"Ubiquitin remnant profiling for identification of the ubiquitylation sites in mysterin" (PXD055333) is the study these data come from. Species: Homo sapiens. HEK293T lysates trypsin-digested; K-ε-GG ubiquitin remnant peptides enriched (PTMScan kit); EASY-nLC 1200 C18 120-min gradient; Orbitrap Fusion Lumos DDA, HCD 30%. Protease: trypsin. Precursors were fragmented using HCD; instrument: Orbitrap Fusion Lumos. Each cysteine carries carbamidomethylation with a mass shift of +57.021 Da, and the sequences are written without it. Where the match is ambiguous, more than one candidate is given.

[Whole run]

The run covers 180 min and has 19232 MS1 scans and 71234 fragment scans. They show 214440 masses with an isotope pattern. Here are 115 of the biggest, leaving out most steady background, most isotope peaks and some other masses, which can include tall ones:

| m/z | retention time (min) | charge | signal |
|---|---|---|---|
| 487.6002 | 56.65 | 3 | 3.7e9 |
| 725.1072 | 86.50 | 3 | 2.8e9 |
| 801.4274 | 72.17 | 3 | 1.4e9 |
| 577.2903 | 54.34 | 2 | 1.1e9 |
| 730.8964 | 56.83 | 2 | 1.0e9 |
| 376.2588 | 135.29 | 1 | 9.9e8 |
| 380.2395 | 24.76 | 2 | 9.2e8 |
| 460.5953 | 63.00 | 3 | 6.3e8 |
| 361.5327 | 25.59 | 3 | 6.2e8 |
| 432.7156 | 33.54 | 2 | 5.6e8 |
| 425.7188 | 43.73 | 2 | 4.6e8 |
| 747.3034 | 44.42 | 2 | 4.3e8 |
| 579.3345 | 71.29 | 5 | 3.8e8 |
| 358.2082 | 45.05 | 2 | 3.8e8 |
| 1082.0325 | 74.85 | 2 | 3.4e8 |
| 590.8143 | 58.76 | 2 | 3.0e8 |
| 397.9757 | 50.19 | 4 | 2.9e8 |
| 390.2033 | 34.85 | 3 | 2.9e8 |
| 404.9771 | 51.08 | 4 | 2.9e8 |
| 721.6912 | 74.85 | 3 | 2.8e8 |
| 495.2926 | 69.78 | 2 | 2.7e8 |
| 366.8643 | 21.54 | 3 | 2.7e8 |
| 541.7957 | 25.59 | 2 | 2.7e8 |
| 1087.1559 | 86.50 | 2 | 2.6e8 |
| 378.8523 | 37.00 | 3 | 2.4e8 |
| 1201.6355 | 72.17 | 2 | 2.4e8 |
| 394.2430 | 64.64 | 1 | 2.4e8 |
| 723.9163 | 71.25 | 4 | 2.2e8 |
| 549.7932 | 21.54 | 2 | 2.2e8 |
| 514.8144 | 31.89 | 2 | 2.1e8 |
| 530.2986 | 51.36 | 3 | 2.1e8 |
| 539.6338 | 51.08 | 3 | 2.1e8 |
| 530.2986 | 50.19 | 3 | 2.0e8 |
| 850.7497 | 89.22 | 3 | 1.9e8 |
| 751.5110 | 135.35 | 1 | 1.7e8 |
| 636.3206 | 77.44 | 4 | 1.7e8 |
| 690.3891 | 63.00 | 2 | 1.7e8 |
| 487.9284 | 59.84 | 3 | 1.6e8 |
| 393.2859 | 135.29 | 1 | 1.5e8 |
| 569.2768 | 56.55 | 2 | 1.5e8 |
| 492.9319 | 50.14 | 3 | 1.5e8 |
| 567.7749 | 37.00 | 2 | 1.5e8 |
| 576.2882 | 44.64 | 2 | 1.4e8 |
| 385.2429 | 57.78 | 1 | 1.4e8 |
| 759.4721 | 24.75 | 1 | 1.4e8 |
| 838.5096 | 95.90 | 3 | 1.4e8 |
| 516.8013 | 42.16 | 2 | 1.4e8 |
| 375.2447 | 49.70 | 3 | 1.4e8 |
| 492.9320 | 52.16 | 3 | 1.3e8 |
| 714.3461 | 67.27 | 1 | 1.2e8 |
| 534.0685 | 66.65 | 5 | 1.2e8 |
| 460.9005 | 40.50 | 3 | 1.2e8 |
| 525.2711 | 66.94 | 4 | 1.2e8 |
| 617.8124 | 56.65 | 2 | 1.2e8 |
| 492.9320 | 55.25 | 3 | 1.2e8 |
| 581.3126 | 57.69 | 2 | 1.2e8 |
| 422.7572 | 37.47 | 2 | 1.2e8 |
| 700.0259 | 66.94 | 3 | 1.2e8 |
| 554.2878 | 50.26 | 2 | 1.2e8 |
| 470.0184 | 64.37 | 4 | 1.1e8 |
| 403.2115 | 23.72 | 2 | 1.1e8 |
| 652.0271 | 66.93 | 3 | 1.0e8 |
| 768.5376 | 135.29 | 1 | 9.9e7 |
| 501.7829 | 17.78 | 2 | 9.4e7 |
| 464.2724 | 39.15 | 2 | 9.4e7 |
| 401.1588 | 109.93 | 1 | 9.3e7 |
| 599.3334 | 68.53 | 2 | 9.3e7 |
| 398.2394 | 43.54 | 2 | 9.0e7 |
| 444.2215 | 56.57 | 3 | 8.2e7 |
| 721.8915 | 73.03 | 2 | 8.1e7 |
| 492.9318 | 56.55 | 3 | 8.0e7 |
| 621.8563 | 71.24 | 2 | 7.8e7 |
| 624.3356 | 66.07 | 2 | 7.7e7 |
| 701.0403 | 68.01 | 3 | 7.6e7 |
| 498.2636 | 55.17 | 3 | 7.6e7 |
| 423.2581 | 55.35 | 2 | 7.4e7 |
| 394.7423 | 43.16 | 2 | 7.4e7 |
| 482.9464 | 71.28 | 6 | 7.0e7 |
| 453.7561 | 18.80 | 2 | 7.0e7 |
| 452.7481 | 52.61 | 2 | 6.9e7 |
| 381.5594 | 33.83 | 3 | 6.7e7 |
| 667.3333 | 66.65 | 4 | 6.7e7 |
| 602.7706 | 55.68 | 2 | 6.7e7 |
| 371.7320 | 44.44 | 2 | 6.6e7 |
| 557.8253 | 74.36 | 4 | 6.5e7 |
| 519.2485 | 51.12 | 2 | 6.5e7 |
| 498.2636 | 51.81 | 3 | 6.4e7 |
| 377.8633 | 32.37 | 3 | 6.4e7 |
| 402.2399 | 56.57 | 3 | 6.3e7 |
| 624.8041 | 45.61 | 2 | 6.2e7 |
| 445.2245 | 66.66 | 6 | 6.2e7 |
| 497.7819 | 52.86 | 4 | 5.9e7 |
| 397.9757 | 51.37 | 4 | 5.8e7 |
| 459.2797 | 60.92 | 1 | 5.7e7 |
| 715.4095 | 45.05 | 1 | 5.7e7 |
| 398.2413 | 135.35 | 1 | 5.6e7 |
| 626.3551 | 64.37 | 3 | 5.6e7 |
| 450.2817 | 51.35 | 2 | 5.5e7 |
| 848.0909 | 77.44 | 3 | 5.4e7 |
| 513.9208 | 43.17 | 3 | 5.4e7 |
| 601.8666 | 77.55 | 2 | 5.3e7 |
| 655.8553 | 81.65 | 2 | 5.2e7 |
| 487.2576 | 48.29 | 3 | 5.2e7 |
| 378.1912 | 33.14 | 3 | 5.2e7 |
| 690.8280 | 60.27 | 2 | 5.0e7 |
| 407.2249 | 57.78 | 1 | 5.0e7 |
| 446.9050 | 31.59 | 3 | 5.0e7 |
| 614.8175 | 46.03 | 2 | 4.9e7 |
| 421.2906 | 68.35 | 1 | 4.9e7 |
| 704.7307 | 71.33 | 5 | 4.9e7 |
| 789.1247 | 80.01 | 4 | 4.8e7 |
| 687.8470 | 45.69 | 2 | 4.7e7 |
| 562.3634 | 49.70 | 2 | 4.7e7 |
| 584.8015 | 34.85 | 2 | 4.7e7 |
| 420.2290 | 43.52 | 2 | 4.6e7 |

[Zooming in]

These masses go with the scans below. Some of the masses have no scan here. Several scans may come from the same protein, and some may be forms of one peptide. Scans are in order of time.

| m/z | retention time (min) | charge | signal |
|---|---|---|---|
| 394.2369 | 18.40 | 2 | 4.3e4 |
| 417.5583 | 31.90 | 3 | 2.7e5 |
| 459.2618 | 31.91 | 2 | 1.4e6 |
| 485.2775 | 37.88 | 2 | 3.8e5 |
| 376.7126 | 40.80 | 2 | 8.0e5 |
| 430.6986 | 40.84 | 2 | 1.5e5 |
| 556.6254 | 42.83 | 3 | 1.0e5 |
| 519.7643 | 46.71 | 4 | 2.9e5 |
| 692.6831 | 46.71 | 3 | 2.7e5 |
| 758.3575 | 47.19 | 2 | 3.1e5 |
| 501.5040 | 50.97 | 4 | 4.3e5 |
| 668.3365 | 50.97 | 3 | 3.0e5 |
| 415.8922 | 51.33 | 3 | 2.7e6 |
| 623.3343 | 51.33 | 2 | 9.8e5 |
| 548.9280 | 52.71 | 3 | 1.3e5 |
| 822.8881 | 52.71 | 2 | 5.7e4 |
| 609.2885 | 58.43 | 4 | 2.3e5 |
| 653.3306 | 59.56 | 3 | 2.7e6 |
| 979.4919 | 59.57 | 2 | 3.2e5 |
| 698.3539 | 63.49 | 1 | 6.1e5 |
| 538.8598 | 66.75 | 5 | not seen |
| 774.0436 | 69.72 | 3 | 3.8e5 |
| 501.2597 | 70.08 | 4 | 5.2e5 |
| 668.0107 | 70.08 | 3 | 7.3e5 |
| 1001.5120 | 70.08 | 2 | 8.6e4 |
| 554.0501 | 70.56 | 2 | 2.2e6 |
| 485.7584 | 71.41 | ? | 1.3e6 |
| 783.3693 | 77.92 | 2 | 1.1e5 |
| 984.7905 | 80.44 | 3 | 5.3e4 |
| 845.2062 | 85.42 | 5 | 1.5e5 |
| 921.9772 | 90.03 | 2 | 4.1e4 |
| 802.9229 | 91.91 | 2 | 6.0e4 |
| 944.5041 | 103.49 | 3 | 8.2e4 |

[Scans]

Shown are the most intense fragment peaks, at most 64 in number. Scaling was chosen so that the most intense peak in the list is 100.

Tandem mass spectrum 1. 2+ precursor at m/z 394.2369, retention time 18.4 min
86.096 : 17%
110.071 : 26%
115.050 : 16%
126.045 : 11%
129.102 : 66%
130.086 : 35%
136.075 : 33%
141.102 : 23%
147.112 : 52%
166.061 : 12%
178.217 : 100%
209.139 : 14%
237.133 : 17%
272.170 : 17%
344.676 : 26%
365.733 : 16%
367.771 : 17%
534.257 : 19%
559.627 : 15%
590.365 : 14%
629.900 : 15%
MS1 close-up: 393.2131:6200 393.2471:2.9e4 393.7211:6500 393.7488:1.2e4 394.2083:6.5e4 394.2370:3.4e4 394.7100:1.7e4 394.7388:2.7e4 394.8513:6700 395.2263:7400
Peak annotations: none
Suggested sequence: not identified

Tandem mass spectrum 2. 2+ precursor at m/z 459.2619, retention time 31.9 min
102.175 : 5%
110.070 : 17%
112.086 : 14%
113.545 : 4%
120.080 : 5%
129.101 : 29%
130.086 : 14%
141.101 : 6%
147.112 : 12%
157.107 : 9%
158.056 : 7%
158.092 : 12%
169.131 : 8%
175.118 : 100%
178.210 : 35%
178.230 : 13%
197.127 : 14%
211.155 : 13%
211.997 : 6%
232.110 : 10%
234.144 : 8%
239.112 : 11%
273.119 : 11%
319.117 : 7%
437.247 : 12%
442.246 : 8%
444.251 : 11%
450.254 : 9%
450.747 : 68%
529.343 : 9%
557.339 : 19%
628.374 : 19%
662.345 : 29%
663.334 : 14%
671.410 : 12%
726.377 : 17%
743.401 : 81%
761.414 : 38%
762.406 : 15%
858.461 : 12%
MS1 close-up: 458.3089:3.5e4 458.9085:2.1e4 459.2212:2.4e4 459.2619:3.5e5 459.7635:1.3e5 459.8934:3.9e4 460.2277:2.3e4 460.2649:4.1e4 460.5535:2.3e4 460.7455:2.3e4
Peak annotations: 175.118 is y1 +R, 662.345 is y6, 761.414 is y7 +V, 444.251 is b4, 557.339 is b5 +I, 628.374 is b6 +A, 743.401 is b7 +D, 157.107 is y1-H2O, 158.092 is y1-NH3, 273.119 is y2-NH3, 726.377 is b7-NH3, 529.343 is a5, 450.254 is prec-H2O++, 450.747 is prec-NH3++, 112.086 is imm(R-NH3)
Suggested sequence: RVTSIADR - 0.95

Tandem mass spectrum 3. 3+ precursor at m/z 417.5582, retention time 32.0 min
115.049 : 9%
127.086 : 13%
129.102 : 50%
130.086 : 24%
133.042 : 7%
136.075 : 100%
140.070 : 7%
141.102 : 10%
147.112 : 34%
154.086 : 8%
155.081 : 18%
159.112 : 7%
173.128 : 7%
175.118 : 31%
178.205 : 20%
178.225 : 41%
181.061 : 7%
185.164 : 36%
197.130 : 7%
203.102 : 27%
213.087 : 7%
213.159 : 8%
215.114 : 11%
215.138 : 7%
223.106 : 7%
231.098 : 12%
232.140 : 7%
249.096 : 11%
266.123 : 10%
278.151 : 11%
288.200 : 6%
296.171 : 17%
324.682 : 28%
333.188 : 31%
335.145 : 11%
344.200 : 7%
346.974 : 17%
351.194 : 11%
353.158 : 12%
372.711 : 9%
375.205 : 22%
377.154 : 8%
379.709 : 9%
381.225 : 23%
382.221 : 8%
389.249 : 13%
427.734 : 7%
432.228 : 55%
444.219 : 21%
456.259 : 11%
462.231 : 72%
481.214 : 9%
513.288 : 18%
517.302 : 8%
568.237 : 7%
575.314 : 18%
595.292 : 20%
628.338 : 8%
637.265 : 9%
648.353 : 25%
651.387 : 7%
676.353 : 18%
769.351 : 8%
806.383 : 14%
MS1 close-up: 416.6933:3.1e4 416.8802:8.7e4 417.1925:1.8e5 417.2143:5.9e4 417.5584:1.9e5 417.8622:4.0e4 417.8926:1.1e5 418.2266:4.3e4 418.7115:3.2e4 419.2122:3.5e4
Peak annotations: 175.118 is y1 +R, 232.140 is y2 +G, 333.188 is y3 +T, 462.231 is y4 +E, 575.314 is y5 +L, 513.288 is b3 +RK(gg)N, 676.353 is b4 +Y, 215.114 is y2-NH3, 444.219 is y4-H2O, 223.106 is y4-NH3++, 382.221 is b2-NH3, 648.353 is a4, 136.075 is imm(Y)
Suggested sequence: RK(gg)NYLETGR - 0.99

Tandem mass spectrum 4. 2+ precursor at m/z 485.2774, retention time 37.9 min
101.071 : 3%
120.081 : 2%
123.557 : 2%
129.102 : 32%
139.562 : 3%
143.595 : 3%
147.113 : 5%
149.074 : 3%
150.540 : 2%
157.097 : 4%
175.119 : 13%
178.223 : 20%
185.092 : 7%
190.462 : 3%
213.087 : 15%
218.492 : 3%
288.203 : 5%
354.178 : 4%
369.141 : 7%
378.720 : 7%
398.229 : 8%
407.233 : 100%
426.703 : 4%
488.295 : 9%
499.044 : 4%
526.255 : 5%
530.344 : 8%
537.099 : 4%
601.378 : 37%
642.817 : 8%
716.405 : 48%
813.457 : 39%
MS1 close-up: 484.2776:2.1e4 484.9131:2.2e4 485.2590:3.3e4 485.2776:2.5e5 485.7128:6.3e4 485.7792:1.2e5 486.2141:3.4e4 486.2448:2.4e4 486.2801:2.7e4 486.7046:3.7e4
Peak annotations: 175.119 is y1 +R, 288.203 is y2 +I, 530.344 is y3 +K(gg), 601.378 is y4 +A, 716.405 is y5 +D, 813.457 is y6 +P, 407.233 is y6++, 157.097 is b2 +GV, 129.102 is a2, 185.092 is PD-CO internal, 213.087 is PD internal
Suggested sequence: GVPDAK(gg)IR - 0.99

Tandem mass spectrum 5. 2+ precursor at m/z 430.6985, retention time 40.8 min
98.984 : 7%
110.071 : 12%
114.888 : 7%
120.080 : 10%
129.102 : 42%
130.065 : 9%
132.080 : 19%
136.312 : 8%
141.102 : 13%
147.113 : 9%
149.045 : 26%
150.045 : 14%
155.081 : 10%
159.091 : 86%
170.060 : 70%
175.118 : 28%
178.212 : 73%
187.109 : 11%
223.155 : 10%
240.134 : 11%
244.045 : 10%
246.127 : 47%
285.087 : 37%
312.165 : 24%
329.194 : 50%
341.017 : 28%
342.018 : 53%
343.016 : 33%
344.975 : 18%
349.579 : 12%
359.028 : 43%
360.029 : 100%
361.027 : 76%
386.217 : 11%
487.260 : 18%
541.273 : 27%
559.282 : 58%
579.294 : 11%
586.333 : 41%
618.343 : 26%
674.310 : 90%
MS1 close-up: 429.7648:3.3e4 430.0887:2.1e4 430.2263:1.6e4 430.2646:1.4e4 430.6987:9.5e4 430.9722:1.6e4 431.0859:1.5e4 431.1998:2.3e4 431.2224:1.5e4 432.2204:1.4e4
Peak annotations: 175.118 is y1 +R, 329.194 is y3 +PG, 559.282 is y5 +ET, 674.310 is y6 +D, 312.165 is y3-NH3, 541.273 is y5-H2O, 159.091 is imm(W)
Suggested sequence: WDETPGR - 0.80

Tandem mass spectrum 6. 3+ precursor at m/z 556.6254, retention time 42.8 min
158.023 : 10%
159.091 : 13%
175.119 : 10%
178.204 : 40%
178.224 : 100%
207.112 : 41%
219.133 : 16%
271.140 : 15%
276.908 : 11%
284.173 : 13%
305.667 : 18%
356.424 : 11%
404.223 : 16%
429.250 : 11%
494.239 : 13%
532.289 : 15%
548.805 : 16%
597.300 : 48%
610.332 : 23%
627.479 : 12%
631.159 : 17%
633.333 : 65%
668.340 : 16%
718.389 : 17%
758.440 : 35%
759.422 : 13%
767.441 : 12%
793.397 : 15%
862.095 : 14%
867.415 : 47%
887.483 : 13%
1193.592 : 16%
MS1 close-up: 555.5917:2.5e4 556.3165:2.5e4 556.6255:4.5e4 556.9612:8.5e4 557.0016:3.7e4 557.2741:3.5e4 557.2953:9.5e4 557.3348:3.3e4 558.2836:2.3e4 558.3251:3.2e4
Peak annotations: 175.119 is y1 +R, 404.223 is y3 +QT, 532.289 is y4 +Q, 633.333 is y5 +T, 494.239 is b4, 793.397 is b6 +LW, 159.091 is imm(W)
Suggested sequence: LHQDLWK(gg)TQQTR - 0.99

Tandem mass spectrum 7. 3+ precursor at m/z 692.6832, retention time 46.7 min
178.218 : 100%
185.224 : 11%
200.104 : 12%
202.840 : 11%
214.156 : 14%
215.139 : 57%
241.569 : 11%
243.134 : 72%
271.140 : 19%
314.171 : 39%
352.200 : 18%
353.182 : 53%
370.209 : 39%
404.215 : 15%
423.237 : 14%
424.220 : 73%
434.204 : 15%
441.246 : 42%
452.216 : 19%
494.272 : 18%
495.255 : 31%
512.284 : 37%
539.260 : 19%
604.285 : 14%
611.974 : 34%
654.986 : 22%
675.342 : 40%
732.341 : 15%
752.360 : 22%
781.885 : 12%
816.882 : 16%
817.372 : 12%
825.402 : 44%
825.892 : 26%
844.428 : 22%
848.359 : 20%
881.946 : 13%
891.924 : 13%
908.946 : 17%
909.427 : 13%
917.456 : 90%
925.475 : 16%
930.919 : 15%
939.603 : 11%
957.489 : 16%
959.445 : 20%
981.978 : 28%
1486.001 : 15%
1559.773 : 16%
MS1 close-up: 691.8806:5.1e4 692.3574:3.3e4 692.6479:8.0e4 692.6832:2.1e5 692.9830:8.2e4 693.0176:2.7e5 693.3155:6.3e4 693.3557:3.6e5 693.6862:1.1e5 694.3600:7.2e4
Peak annotations: 404.215 is y3 +EKQ, 604.285 is y5 +AE, 848.359 is y7 +ED, 539.260 is y9++ +TK, 732.341 is y12++ +KEE, 781.885 is y13++ +V, 825.402 is y14++ +S, 881.946 is y15++ +L, 917.456 is y16++ +A, 611.974 is y16+++, 981.978 is y17++ +E, 654.986 is y17+++, 243.134 is b2 +LE, 314.171 is b3 +A, 959.445 is y8-NH3, 816.882 is y14-NH3++, 908.946 is y16-NH3++, 215.139 is a2
Suggested sequence: LEALSVKEETKEDAEEKQ - 0.99

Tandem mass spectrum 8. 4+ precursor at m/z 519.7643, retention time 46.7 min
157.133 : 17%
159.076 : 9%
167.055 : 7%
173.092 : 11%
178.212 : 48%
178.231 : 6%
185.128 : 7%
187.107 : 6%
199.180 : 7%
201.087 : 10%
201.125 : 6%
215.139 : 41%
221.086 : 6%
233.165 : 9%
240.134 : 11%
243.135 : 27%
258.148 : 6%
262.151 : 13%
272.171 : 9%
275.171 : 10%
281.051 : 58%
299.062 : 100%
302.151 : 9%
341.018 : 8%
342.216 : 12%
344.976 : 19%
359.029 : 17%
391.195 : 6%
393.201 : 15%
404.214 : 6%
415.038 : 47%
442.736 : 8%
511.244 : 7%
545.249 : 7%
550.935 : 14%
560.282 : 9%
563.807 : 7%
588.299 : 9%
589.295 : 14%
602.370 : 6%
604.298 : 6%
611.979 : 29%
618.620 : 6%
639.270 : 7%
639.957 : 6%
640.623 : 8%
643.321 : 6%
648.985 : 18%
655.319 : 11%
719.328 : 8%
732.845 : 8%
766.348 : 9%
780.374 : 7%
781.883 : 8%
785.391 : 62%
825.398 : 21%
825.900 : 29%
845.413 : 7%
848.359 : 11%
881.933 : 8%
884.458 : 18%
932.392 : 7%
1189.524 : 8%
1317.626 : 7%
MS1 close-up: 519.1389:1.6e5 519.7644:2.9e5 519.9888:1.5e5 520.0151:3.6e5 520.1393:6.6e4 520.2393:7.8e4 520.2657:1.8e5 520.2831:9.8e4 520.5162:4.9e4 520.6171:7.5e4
The same neutral mass as scan 7, in a different charge state and at about the same time. Recurring here: that scan's b2, y3, y5, y7, y13++, y14++, y15++ and y16+++.
Peak annotations: 275.171 is y2 +KQ, 404.214 is y3 +E, 604.298 is y5 +AE, 719.328 is y6 +D, 848.359 is y7 +E, 781.883 is y13++, 825.398 is y14++ +S, 881.933 is y15++ +L, 588.299 is y15+++, 611.979 is y16+++ +A, 243.135 is b2 +LE, 258.148 is y2-NH3, 1189.524 is y10-NH3, 215.139 is a2, 825.900 is y14++ 13C
Suggested sequence: LEALSVKEETKEDAEEKQ - 0.99

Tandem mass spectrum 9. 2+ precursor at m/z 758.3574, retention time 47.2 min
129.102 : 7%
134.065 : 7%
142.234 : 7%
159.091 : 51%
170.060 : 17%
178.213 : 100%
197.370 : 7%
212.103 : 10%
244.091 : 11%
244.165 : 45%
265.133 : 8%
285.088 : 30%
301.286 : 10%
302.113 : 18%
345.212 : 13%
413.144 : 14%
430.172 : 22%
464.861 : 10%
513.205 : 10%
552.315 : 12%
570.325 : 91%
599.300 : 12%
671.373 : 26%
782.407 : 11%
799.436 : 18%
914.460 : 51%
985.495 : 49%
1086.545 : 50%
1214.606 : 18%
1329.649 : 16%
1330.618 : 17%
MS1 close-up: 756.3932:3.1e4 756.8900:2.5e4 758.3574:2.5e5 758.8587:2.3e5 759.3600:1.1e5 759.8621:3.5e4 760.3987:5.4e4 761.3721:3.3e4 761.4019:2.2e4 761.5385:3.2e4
Peak annotations: 244.165 is y2 +PK, 345.212 is y3 +T, 570.325 is y6 +PGA, 671.373 is y7 +T, 799.436 is y8 +Q, 914.460 is y9 +D, 985.495 is y10 +A, 1086.545 is y11 +T, 1214.606 is y12 +Q, 302.113 is b2 +WD, 430.172 is b3 +Q, 129.102 is y1-H2O, 552.315 is y6-H2O, 782.407 is y8-NH3, 599.300 is y12-NH3++, 413.144 is b3-NH3, 513.205 is b4-H2O, 244.091 is DQ internal, 159.091 is imm(W)
Suggested sequence: WDQTADQTPGATPK - 0.99

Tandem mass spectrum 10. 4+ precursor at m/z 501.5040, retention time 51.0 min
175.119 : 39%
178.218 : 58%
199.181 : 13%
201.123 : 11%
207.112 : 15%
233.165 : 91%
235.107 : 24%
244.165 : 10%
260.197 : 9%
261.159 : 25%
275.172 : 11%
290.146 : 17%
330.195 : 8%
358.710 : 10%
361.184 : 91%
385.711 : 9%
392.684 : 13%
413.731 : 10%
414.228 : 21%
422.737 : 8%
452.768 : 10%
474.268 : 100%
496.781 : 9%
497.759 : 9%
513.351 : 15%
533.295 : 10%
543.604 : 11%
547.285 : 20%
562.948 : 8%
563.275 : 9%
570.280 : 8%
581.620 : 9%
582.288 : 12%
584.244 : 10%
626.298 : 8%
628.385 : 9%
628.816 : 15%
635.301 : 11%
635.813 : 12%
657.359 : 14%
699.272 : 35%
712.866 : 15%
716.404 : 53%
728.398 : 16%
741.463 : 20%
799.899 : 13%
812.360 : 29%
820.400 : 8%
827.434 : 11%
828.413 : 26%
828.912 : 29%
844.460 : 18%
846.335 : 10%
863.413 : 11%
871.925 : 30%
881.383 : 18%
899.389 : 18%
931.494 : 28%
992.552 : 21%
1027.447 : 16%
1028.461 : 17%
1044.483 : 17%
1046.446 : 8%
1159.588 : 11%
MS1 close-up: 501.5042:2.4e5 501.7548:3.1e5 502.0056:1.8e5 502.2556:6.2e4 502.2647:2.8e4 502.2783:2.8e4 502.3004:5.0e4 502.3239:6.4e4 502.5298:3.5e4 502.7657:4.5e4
Peak annotations: 175.119 is y1 +R, 290.146 is y2 +D, 361.184 is y3 +A, 474.268 is y4 +I, 716.404 is y5 +K(gg), 358.710 is y5++, 844.460 is y6 +Q, 422.737 is y6++, 931.494 is y7 +S, 712.866 is y11++, 799.899 is y13++ +SS, 828.413 is y14++ +G, 871.925 is y15++ +S, 581.620 is y15+++, 261.159 is b2 +IF, 827.434 is y6-NH3, 413.731 is y6-H2O++, 414.228 is y6-NH3++, 863.413 is y15-NH3++, 635.301 is b12-H2O++, 233.165 is a2, 201.123 is LS internal, 207.112 is FS-CO internal, 235.107 is FS internal, 828.912 is y14++ 13C
Suggested sequence: IFSGSSHQDLSQK(gg)IADR - 0.99

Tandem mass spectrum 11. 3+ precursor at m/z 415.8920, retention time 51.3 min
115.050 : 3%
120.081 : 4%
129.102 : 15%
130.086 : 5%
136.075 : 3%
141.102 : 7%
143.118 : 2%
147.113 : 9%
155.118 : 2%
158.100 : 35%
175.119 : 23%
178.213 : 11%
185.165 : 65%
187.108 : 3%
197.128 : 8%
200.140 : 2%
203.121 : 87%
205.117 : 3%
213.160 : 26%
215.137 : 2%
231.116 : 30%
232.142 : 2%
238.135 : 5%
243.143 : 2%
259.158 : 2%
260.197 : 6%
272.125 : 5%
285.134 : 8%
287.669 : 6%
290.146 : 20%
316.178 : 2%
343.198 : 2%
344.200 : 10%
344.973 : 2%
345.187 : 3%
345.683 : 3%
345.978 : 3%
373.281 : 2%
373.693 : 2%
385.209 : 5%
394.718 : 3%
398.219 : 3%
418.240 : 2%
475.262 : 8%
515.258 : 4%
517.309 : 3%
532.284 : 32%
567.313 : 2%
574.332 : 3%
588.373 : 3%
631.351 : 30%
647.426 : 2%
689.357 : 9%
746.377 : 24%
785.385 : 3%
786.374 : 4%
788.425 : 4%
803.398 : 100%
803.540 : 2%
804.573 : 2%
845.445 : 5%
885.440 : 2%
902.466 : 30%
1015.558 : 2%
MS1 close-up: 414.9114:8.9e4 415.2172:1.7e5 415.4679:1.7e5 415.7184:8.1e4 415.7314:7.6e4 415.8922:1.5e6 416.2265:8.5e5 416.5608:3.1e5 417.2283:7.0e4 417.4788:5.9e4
Peak annotations: 175.119 is y1 +R, 290.146 is y2 +D, 532.284 is y3 +K(gg), 631.351 is y4 +V, 316.178 is y4++, 746.377 is y5 +D, 373.693 is y5++, 803.398 is y6 +G, 902.466 is y7 +V, 1015.558 is y8 +L, 231.116 is b2 +MV, 344.200 is b3 +L, 515.258 is y3-NH3, 785.385 is y6-H2O, 786.374 is y6-NH3, 885.440 is y7-NH3, 203.121 is a2, 185.165 is VL-CO internal, 213.160 is VL internal, 272.125 is VGD internal, 385.209 is LVGD internal
Suggested sequence: MVLVGDVK(gg)DR - 0.99

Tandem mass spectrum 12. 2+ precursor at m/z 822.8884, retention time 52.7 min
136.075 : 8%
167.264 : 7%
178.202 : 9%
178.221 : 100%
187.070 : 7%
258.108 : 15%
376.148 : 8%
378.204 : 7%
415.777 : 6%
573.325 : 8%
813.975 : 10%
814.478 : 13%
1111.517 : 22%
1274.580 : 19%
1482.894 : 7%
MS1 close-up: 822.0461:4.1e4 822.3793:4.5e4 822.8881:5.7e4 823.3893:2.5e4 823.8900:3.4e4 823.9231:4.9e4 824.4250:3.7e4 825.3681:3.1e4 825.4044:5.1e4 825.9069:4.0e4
Peak annotations: 1111.517 is y8, 1274.580 is y9 +Y, 187.070 is b2 +GE, 258.108 is b3 +A, 136.075 is imm(Y)
Suggested sequence: GEALYGYCNLK(gg)DK - 0.85

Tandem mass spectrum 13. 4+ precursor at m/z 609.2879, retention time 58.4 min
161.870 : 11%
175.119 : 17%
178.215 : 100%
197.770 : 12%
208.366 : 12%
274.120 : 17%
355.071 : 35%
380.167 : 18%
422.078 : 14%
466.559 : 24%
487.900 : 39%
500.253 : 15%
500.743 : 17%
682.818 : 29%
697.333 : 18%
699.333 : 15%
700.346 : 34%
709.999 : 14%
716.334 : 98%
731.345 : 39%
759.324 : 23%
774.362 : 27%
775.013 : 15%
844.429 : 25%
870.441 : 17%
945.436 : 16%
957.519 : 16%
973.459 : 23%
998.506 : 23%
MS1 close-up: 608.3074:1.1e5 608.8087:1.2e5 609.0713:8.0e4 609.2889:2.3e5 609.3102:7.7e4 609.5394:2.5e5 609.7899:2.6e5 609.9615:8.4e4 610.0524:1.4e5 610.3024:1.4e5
Peak annotations: 175.119 is y1 +R, 716.334 is y7, 844.429 is y8 +K, 957.519 is y9 +L, 682.818 is y12++ +MM(ox)E, 731.345 is y13++ +P, 487.900 is y13+++, 697.333 is y18+++, 774.362 is y20+++ +CA, 274.120 is b2 +IC, 759.324 is b6, 380.167 is b6++, 973.459 is b8 +IT
Suggested sequence: ICANHYITPMM(ox)ELKPNAGSDR - 0.50; alternatively ICANHYITPM(ox)MELKPNAGSDR - 0.50
Too few site-determining ions to place the modification firmly.

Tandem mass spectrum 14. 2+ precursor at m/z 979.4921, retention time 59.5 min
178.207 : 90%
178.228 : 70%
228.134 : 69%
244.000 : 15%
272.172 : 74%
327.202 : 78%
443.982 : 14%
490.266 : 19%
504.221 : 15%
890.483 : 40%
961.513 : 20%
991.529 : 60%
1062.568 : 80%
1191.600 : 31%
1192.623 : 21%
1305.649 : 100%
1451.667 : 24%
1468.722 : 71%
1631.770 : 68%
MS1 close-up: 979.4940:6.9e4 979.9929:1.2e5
Peak annotations: 272.172 is y2 +PR, 890.483 is y7, 991.529 is y8 +T, 1062.568 is y9 +A, 1191.600 is y10 +E, 1305.649 is y11 +N, 1468.722 is y12 +Y, 1631.770 is y13 +Y, 228.134 is b2 +IN, 327.202 is b3 +V, 490.266 is b4 +Y
Suggested sequence: INVYYNEATGGK(gg)YVPR - 0.99

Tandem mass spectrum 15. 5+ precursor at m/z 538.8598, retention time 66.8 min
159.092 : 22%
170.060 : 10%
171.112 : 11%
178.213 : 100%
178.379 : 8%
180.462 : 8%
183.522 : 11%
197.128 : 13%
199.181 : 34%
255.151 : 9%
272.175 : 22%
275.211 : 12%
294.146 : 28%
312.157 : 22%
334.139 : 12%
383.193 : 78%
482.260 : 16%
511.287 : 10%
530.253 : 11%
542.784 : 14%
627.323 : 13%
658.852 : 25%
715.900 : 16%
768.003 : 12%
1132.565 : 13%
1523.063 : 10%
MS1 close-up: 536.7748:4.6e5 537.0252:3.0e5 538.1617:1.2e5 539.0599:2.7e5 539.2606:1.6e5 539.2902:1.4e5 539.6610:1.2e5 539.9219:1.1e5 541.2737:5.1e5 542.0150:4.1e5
Peak annotations: none
Suggested sequence: unassigned

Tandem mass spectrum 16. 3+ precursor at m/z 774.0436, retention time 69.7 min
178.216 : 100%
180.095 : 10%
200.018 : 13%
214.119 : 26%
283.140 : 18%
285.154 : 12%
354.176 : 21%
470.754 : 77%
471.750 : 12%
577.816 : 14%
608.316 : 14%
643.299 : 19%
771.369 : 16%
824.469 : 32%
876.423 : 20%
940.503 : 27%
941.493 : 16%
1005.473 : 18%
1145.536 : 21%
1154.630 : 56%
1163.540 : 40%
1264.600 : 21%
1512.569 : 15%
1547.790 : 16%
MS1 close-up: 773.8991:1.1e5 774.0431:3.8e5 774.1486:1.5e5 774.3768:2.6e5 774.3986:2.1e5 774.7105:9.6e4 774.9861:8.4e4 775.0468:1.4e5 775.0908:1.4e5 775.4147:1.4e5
Peak annotations: 876.423 is y8, 1005.473 is y9 +E, 1163.540 is y11 +GT, 1264.600 is y12 +T, 214.119 is b3 +AAA, 285.154 is b4 +A, 643.299 is b8, 771.369 is b10 +AG, 1145.536 is y11-H2O, 354.176 is b5-H2O
Suggested sequence: AAAASAAEAGIATTGTEDSDDALLK - 0.90

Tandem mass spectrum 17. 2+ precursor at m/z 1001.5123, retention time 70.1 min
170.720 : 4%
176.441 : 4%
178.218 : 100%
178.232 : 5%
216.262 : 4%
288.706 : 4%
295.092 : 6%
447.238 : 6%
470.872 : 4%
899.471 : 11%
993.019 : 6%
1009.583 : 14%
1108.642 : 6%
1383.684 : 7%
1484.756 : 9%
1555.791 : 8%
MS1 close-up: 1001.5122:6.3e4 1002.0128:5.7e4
Peak annotations: 1009.583 is y9, 1108.642 is y10 +V, 1484.756 is y13 +TDC, 1555.791 is y14 +A, 899.471 is y15++ +K(gg), 447.238 is b3 +GFK(gg)
Suggested sequence: GFK(gg)ATDCVGHDVVTLLR - 0.90

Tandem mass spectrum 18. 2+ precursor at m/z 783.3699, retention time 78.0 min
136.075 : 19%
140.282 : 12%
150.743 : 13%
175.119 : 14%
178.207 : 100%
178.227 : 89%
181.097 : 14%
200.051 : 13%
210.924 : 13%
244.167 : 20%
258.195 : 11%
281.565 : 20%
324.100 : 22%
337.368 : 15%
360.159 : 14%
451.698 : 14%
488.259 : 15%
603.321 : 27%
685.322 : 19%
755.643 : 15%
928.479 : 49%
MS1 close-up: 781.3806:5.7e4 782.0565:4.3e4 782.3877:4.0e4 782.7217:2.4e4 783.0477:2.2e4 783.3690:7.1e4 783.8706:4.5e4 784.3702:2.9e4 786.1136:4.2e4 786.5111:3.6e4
Peak annotations: 244.167 is y2 +PK, 603.321 is y5 +PFD, 928.479 is y8 +PDI, 324.100 is b2 +YC, 488.259 is y4-H2O, 360.159 is PFD internal, 685.322 is PDIPFD internal, 136.075 is imm(Y)
Suggested sequence: YCNSLPDIPFDPK - 0.85

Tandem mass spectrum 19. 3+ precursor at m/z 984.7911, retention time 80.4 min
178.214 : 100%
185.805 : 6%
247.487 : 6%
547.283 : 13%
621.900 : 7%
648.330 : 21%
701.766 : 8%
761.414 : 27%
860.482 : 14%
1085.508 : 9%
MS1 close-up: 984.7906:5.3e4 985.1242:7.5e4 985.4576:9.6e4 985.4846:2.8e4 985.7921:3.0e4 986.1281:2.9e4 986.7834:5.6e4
Peak annotations: 547.283 is y5, 648.330 is y6 +T, 761.414 is y7 +L, 860.482 is y8 +V
Suggested sequence: STEEVDMK(gg)NINMDNDLEVLTSSPTR - 0.60

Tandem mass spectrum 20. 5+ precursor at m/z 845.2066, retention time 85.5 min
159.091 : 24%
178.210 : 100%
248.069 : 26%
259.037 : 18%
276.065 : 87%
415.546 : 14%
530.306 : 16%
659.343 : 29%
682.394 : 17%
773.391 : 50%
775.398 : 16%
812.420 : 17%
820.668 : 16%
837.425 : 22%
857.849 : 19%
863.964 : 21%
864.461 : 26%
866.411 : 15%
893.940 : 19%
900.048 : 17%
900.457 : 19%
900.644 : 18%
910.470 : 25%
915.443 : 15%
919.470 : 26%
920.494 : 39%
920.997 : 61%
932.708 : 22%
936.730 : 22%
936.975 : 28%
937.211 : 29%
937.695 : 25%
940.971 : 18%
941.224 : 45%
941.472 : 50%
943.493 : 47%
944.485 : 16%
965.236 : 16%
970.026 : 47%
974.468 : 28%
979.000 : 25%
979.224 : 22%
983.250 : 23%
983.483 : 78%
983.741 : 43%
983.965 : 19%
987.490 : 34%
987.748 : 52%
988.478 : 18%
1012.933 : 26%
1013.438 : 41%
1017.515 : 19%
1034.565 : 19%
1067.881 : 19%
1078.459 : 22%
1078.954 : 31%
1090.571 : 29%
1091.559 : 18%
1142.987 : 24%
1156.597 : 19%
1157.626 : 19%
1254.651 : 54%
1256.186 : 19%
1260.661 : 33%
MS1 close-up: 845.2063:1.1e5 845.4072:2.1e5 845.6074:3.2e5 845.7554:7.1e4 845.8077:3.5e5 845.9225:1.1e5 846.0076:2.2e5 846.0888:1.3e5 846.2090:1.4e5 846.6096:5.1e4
Peak annotations: 530.306 is y4, 659.343 is y5 +E, 773.391 is y6 +N, 943.493 is y8 +GL, 1090.571 is y9 +F, 1260.661 is y11 +GL, 863.964 is y14++ +K(gg)SH, 920.494 is y15++ +L, 970.026 is y16++ +V, 1156.597 is y19++ +NMQ, 1254.651 is y21++ +PV, 276.065 is b2 +DC, 857.849 is b14++, 1012.933 is b17++ +PVN, 1078.459 is b18++ +M, 248.069 is a2, 159.091 is imm(W), 864.461 is y14++ 13C, 920.997 is y15++ 13C, 1013.438 is b17++ 13C, 1078.954 is b18++ 13C
Suggested sequence: DCWSTCTLSHDIHTPVNMQVLK(gg)SHGLFGLNENQLR - 0.90

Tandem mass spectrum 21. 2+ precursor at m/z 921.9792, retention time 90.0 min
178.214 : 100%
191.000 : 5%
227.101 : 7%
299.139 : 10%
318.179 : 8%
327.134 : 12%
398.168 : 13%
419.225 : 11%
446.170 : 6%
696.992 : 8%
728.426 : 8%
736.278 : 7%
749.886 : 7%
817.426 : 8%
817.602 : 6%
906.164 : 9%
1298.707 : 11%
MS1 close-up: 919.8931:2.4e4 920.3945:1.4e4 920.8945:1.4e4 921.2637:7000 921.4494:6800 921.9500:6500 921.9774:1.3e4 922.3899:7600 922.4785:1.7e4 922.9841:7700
Peak annotations: 318.179 is y2 +K(gg)G, 419.225 is y3 +T, 728.426 is y6 +PLV, 1298.707 is y11, 327.134 is b2 +YY, 398.168 is b3 +A, 299.139 is a2
Suggested sequence: YYAFPQMITPLVTK(gg)G - 0.90

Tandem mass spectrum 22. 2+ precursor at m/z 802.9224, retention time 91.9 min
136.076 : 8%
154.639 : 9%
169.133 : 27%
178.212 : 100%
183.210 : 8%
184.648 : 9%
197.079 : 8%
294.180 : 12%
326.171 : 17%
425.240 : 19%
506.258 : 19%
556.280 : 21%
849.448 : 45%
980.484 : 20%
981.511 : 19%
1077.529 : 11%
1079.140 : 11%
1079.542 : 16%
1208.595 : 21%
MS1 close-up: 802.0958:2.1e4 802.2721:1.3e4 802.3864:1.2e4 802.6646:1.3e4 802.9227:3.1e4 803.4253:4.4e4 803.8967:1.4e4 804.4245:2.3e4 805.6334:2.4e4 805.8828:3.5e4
Peak annotations: 294.180 is y2 +FK, 506.258 is y4 +PD, 849.448 is y7 +PVF, 980.484 is y8 +M, 1079.542 is y9 +V, 1208.595 is y10 +E, 326.171 is PVE internal, 425.240 is PVEV internal, 556.280 is PVEVM internal
Suggested sequence: VTPVEVMPVFPDFK - 0.90

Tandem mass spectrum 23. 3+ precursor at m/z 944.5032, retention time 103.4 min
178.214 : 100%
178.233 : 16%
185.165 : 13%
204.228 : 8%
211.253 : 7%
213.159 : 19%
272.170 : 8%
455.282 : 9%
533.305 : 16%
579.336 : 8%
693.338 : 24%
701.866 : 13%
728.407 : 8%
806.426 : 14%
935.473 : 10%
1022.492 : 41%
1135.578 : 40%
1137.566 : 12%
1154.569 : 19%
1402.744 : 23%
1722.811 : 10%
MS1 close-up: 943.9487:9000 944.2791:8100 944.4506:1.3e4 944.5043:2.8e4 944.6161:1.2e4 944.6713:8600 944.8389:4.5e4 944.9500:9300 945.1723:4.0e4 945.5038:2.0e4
Peak annotations: 533.305 is y5, 693.338 is y6 +C, 806.426 is y7 +L, 935.473 is y8 +E, 1022.492 is y9 +S, 1135.578 is y10 +L, 1402.744 is y13 +PGI, 701.866 is y13++, 213.159 is b2 +VL, 455.282 is b4 +IE, 185.165 is a2
Suggested sequence: VLIEATK(gg)AFLDNPGILSELCGTLSR - 0.90

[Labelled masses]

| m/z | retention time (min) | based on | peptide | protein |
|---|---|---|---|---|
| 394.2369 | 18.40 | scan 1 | unknown | - |
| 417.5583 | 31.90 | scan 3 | RK(gg)NYLETGR | SLC35B2 |
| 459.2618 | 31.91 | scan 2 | RVTSIADR | PRPS1 (or a close relative) |
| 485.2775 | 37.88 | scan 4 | GVPDAK(gg)IR | RPL10 (or a close relative) |
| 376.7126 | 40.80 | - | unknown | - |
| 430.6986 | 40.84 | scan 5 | WDETPGR (uncertain) | SF3B1, if the peptide is right |
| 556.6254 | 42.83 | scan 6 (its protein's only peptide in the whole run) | LHQDLWK(gg)TQQTR | CEP250 (rests on one peptide) |
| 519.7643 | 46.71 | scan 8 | LEALSVKEETKEDAEEKQ | RANBP1 |
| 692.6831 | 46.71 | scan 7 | LEALSVKEETKEDAEEKQ | RANBP1 |
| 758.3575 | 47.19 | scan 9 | WDQTADQTPGATPK | SF3B1 |
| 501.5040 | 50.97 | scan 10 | IFSGSSHQDLSQK(gg)IADR | PRPS1 (or a close relative) |
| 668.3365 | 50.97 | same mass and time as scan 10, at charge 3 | IFSGSSHQDLSQK(gg)IADR | PRPS1 (or a close relative) |
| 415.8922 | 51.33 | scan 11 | MVLVGDVK(gg)DR | PRPS1 (or a close relative) |
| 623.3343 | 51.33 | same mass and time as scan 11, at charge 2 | MVLVGDVK(gg)DR | PRPS1 (or a close relative) |
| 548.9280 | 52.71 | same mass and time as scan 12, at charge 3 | GEALYGYCNLK(gg)DK | ZC3HAV1L |
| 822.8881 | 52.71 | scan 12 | GEALYGYCNLK(gg)DK | ZC3HAV1L |
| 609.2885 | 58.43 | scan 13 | ICANHYITPMM(ox)ELKPNAGSDR (site uncertain) | RANBP1 |
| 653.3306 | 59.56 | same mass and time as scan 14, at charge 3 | INVYYNEATGGK(gg)YVPR | TUBB4B |
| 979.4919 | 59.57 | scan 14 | INVYYNEATGGK(gg)YVPR | TUBB4B |
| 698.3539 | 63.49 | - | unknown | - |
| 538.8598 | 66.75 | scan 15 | unknown | - |
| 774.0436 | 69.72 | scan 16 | AAAASAAEAGIATTGTEDSDDALLK | PSMD4 (or a close relative) |
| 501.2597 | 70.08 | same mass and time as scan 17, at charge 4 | GFK(gg)ATDCVGHDVVTLLR | HK1 |
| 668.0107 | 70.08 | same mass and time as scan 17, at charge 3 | GFK(gg)ATDCVGHDVVTLLR | HK1 |
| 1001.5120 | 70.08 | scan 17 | GFK(gg)ATDCVGHDVVTLLR | HK1 |
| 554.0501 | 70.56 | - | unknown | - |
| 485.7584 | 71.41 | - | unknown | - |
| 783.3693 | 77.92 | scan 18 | YCNSLPDIPFDPK | PAF1 |
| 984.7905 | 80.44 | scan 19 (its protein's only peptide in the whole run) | STEEVDMK(gg)NINMDNDLEVLTSSPTR (uncertain) | USP16, if the peptide is right (rests on one peptide) |
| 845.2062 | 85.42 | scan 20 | DCWSTCTLSHDIHTPVNMQVLK(gg)SHGLFGLNENQLR | ZC3HAV1L |
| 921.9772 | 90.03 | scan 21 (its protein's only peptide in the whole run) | YYAFPQMITPLVTK(gg)G | GAMT (rests on one peptide) |
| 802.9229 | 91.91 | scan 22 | VTPVEVMPVFPDFK | PAF1 |
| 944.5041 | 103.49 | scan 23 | VLIEATK(gg)AFLDNPGILSELCGTLSR | ARMC6 |

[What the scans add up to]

- Scans 2, 10 and 11: 3 peptides of Ribose-phosphate pyrophosphokinase 1 (PRPS1, P60891). These scans cover residues 6-22, 177-184 and 205-214 of its 318 residues. Each could also come from a close relative.
- Scans 7, 8 and 13: 2 peptides of Ran-specific GTPase-activating protein (RANBP1, P43487). These scans cover residues 98-118 and 184-201 of its 201 residues.
- Scans 12 and 20: 2 peptides of Zinc finger CCCH-type antiviral protein 1-like (ZC3HAV1L, Q96H79). These scans cover residues 120-154 and 175-187 of its 300 residues.
- Scans 18 and 22: 2 peptides of RNA polymerase II-associated factor 1 homolog (PAF1, Q8N7H5). These scans cover residues 35-47 and 199-212 of its 531 residues.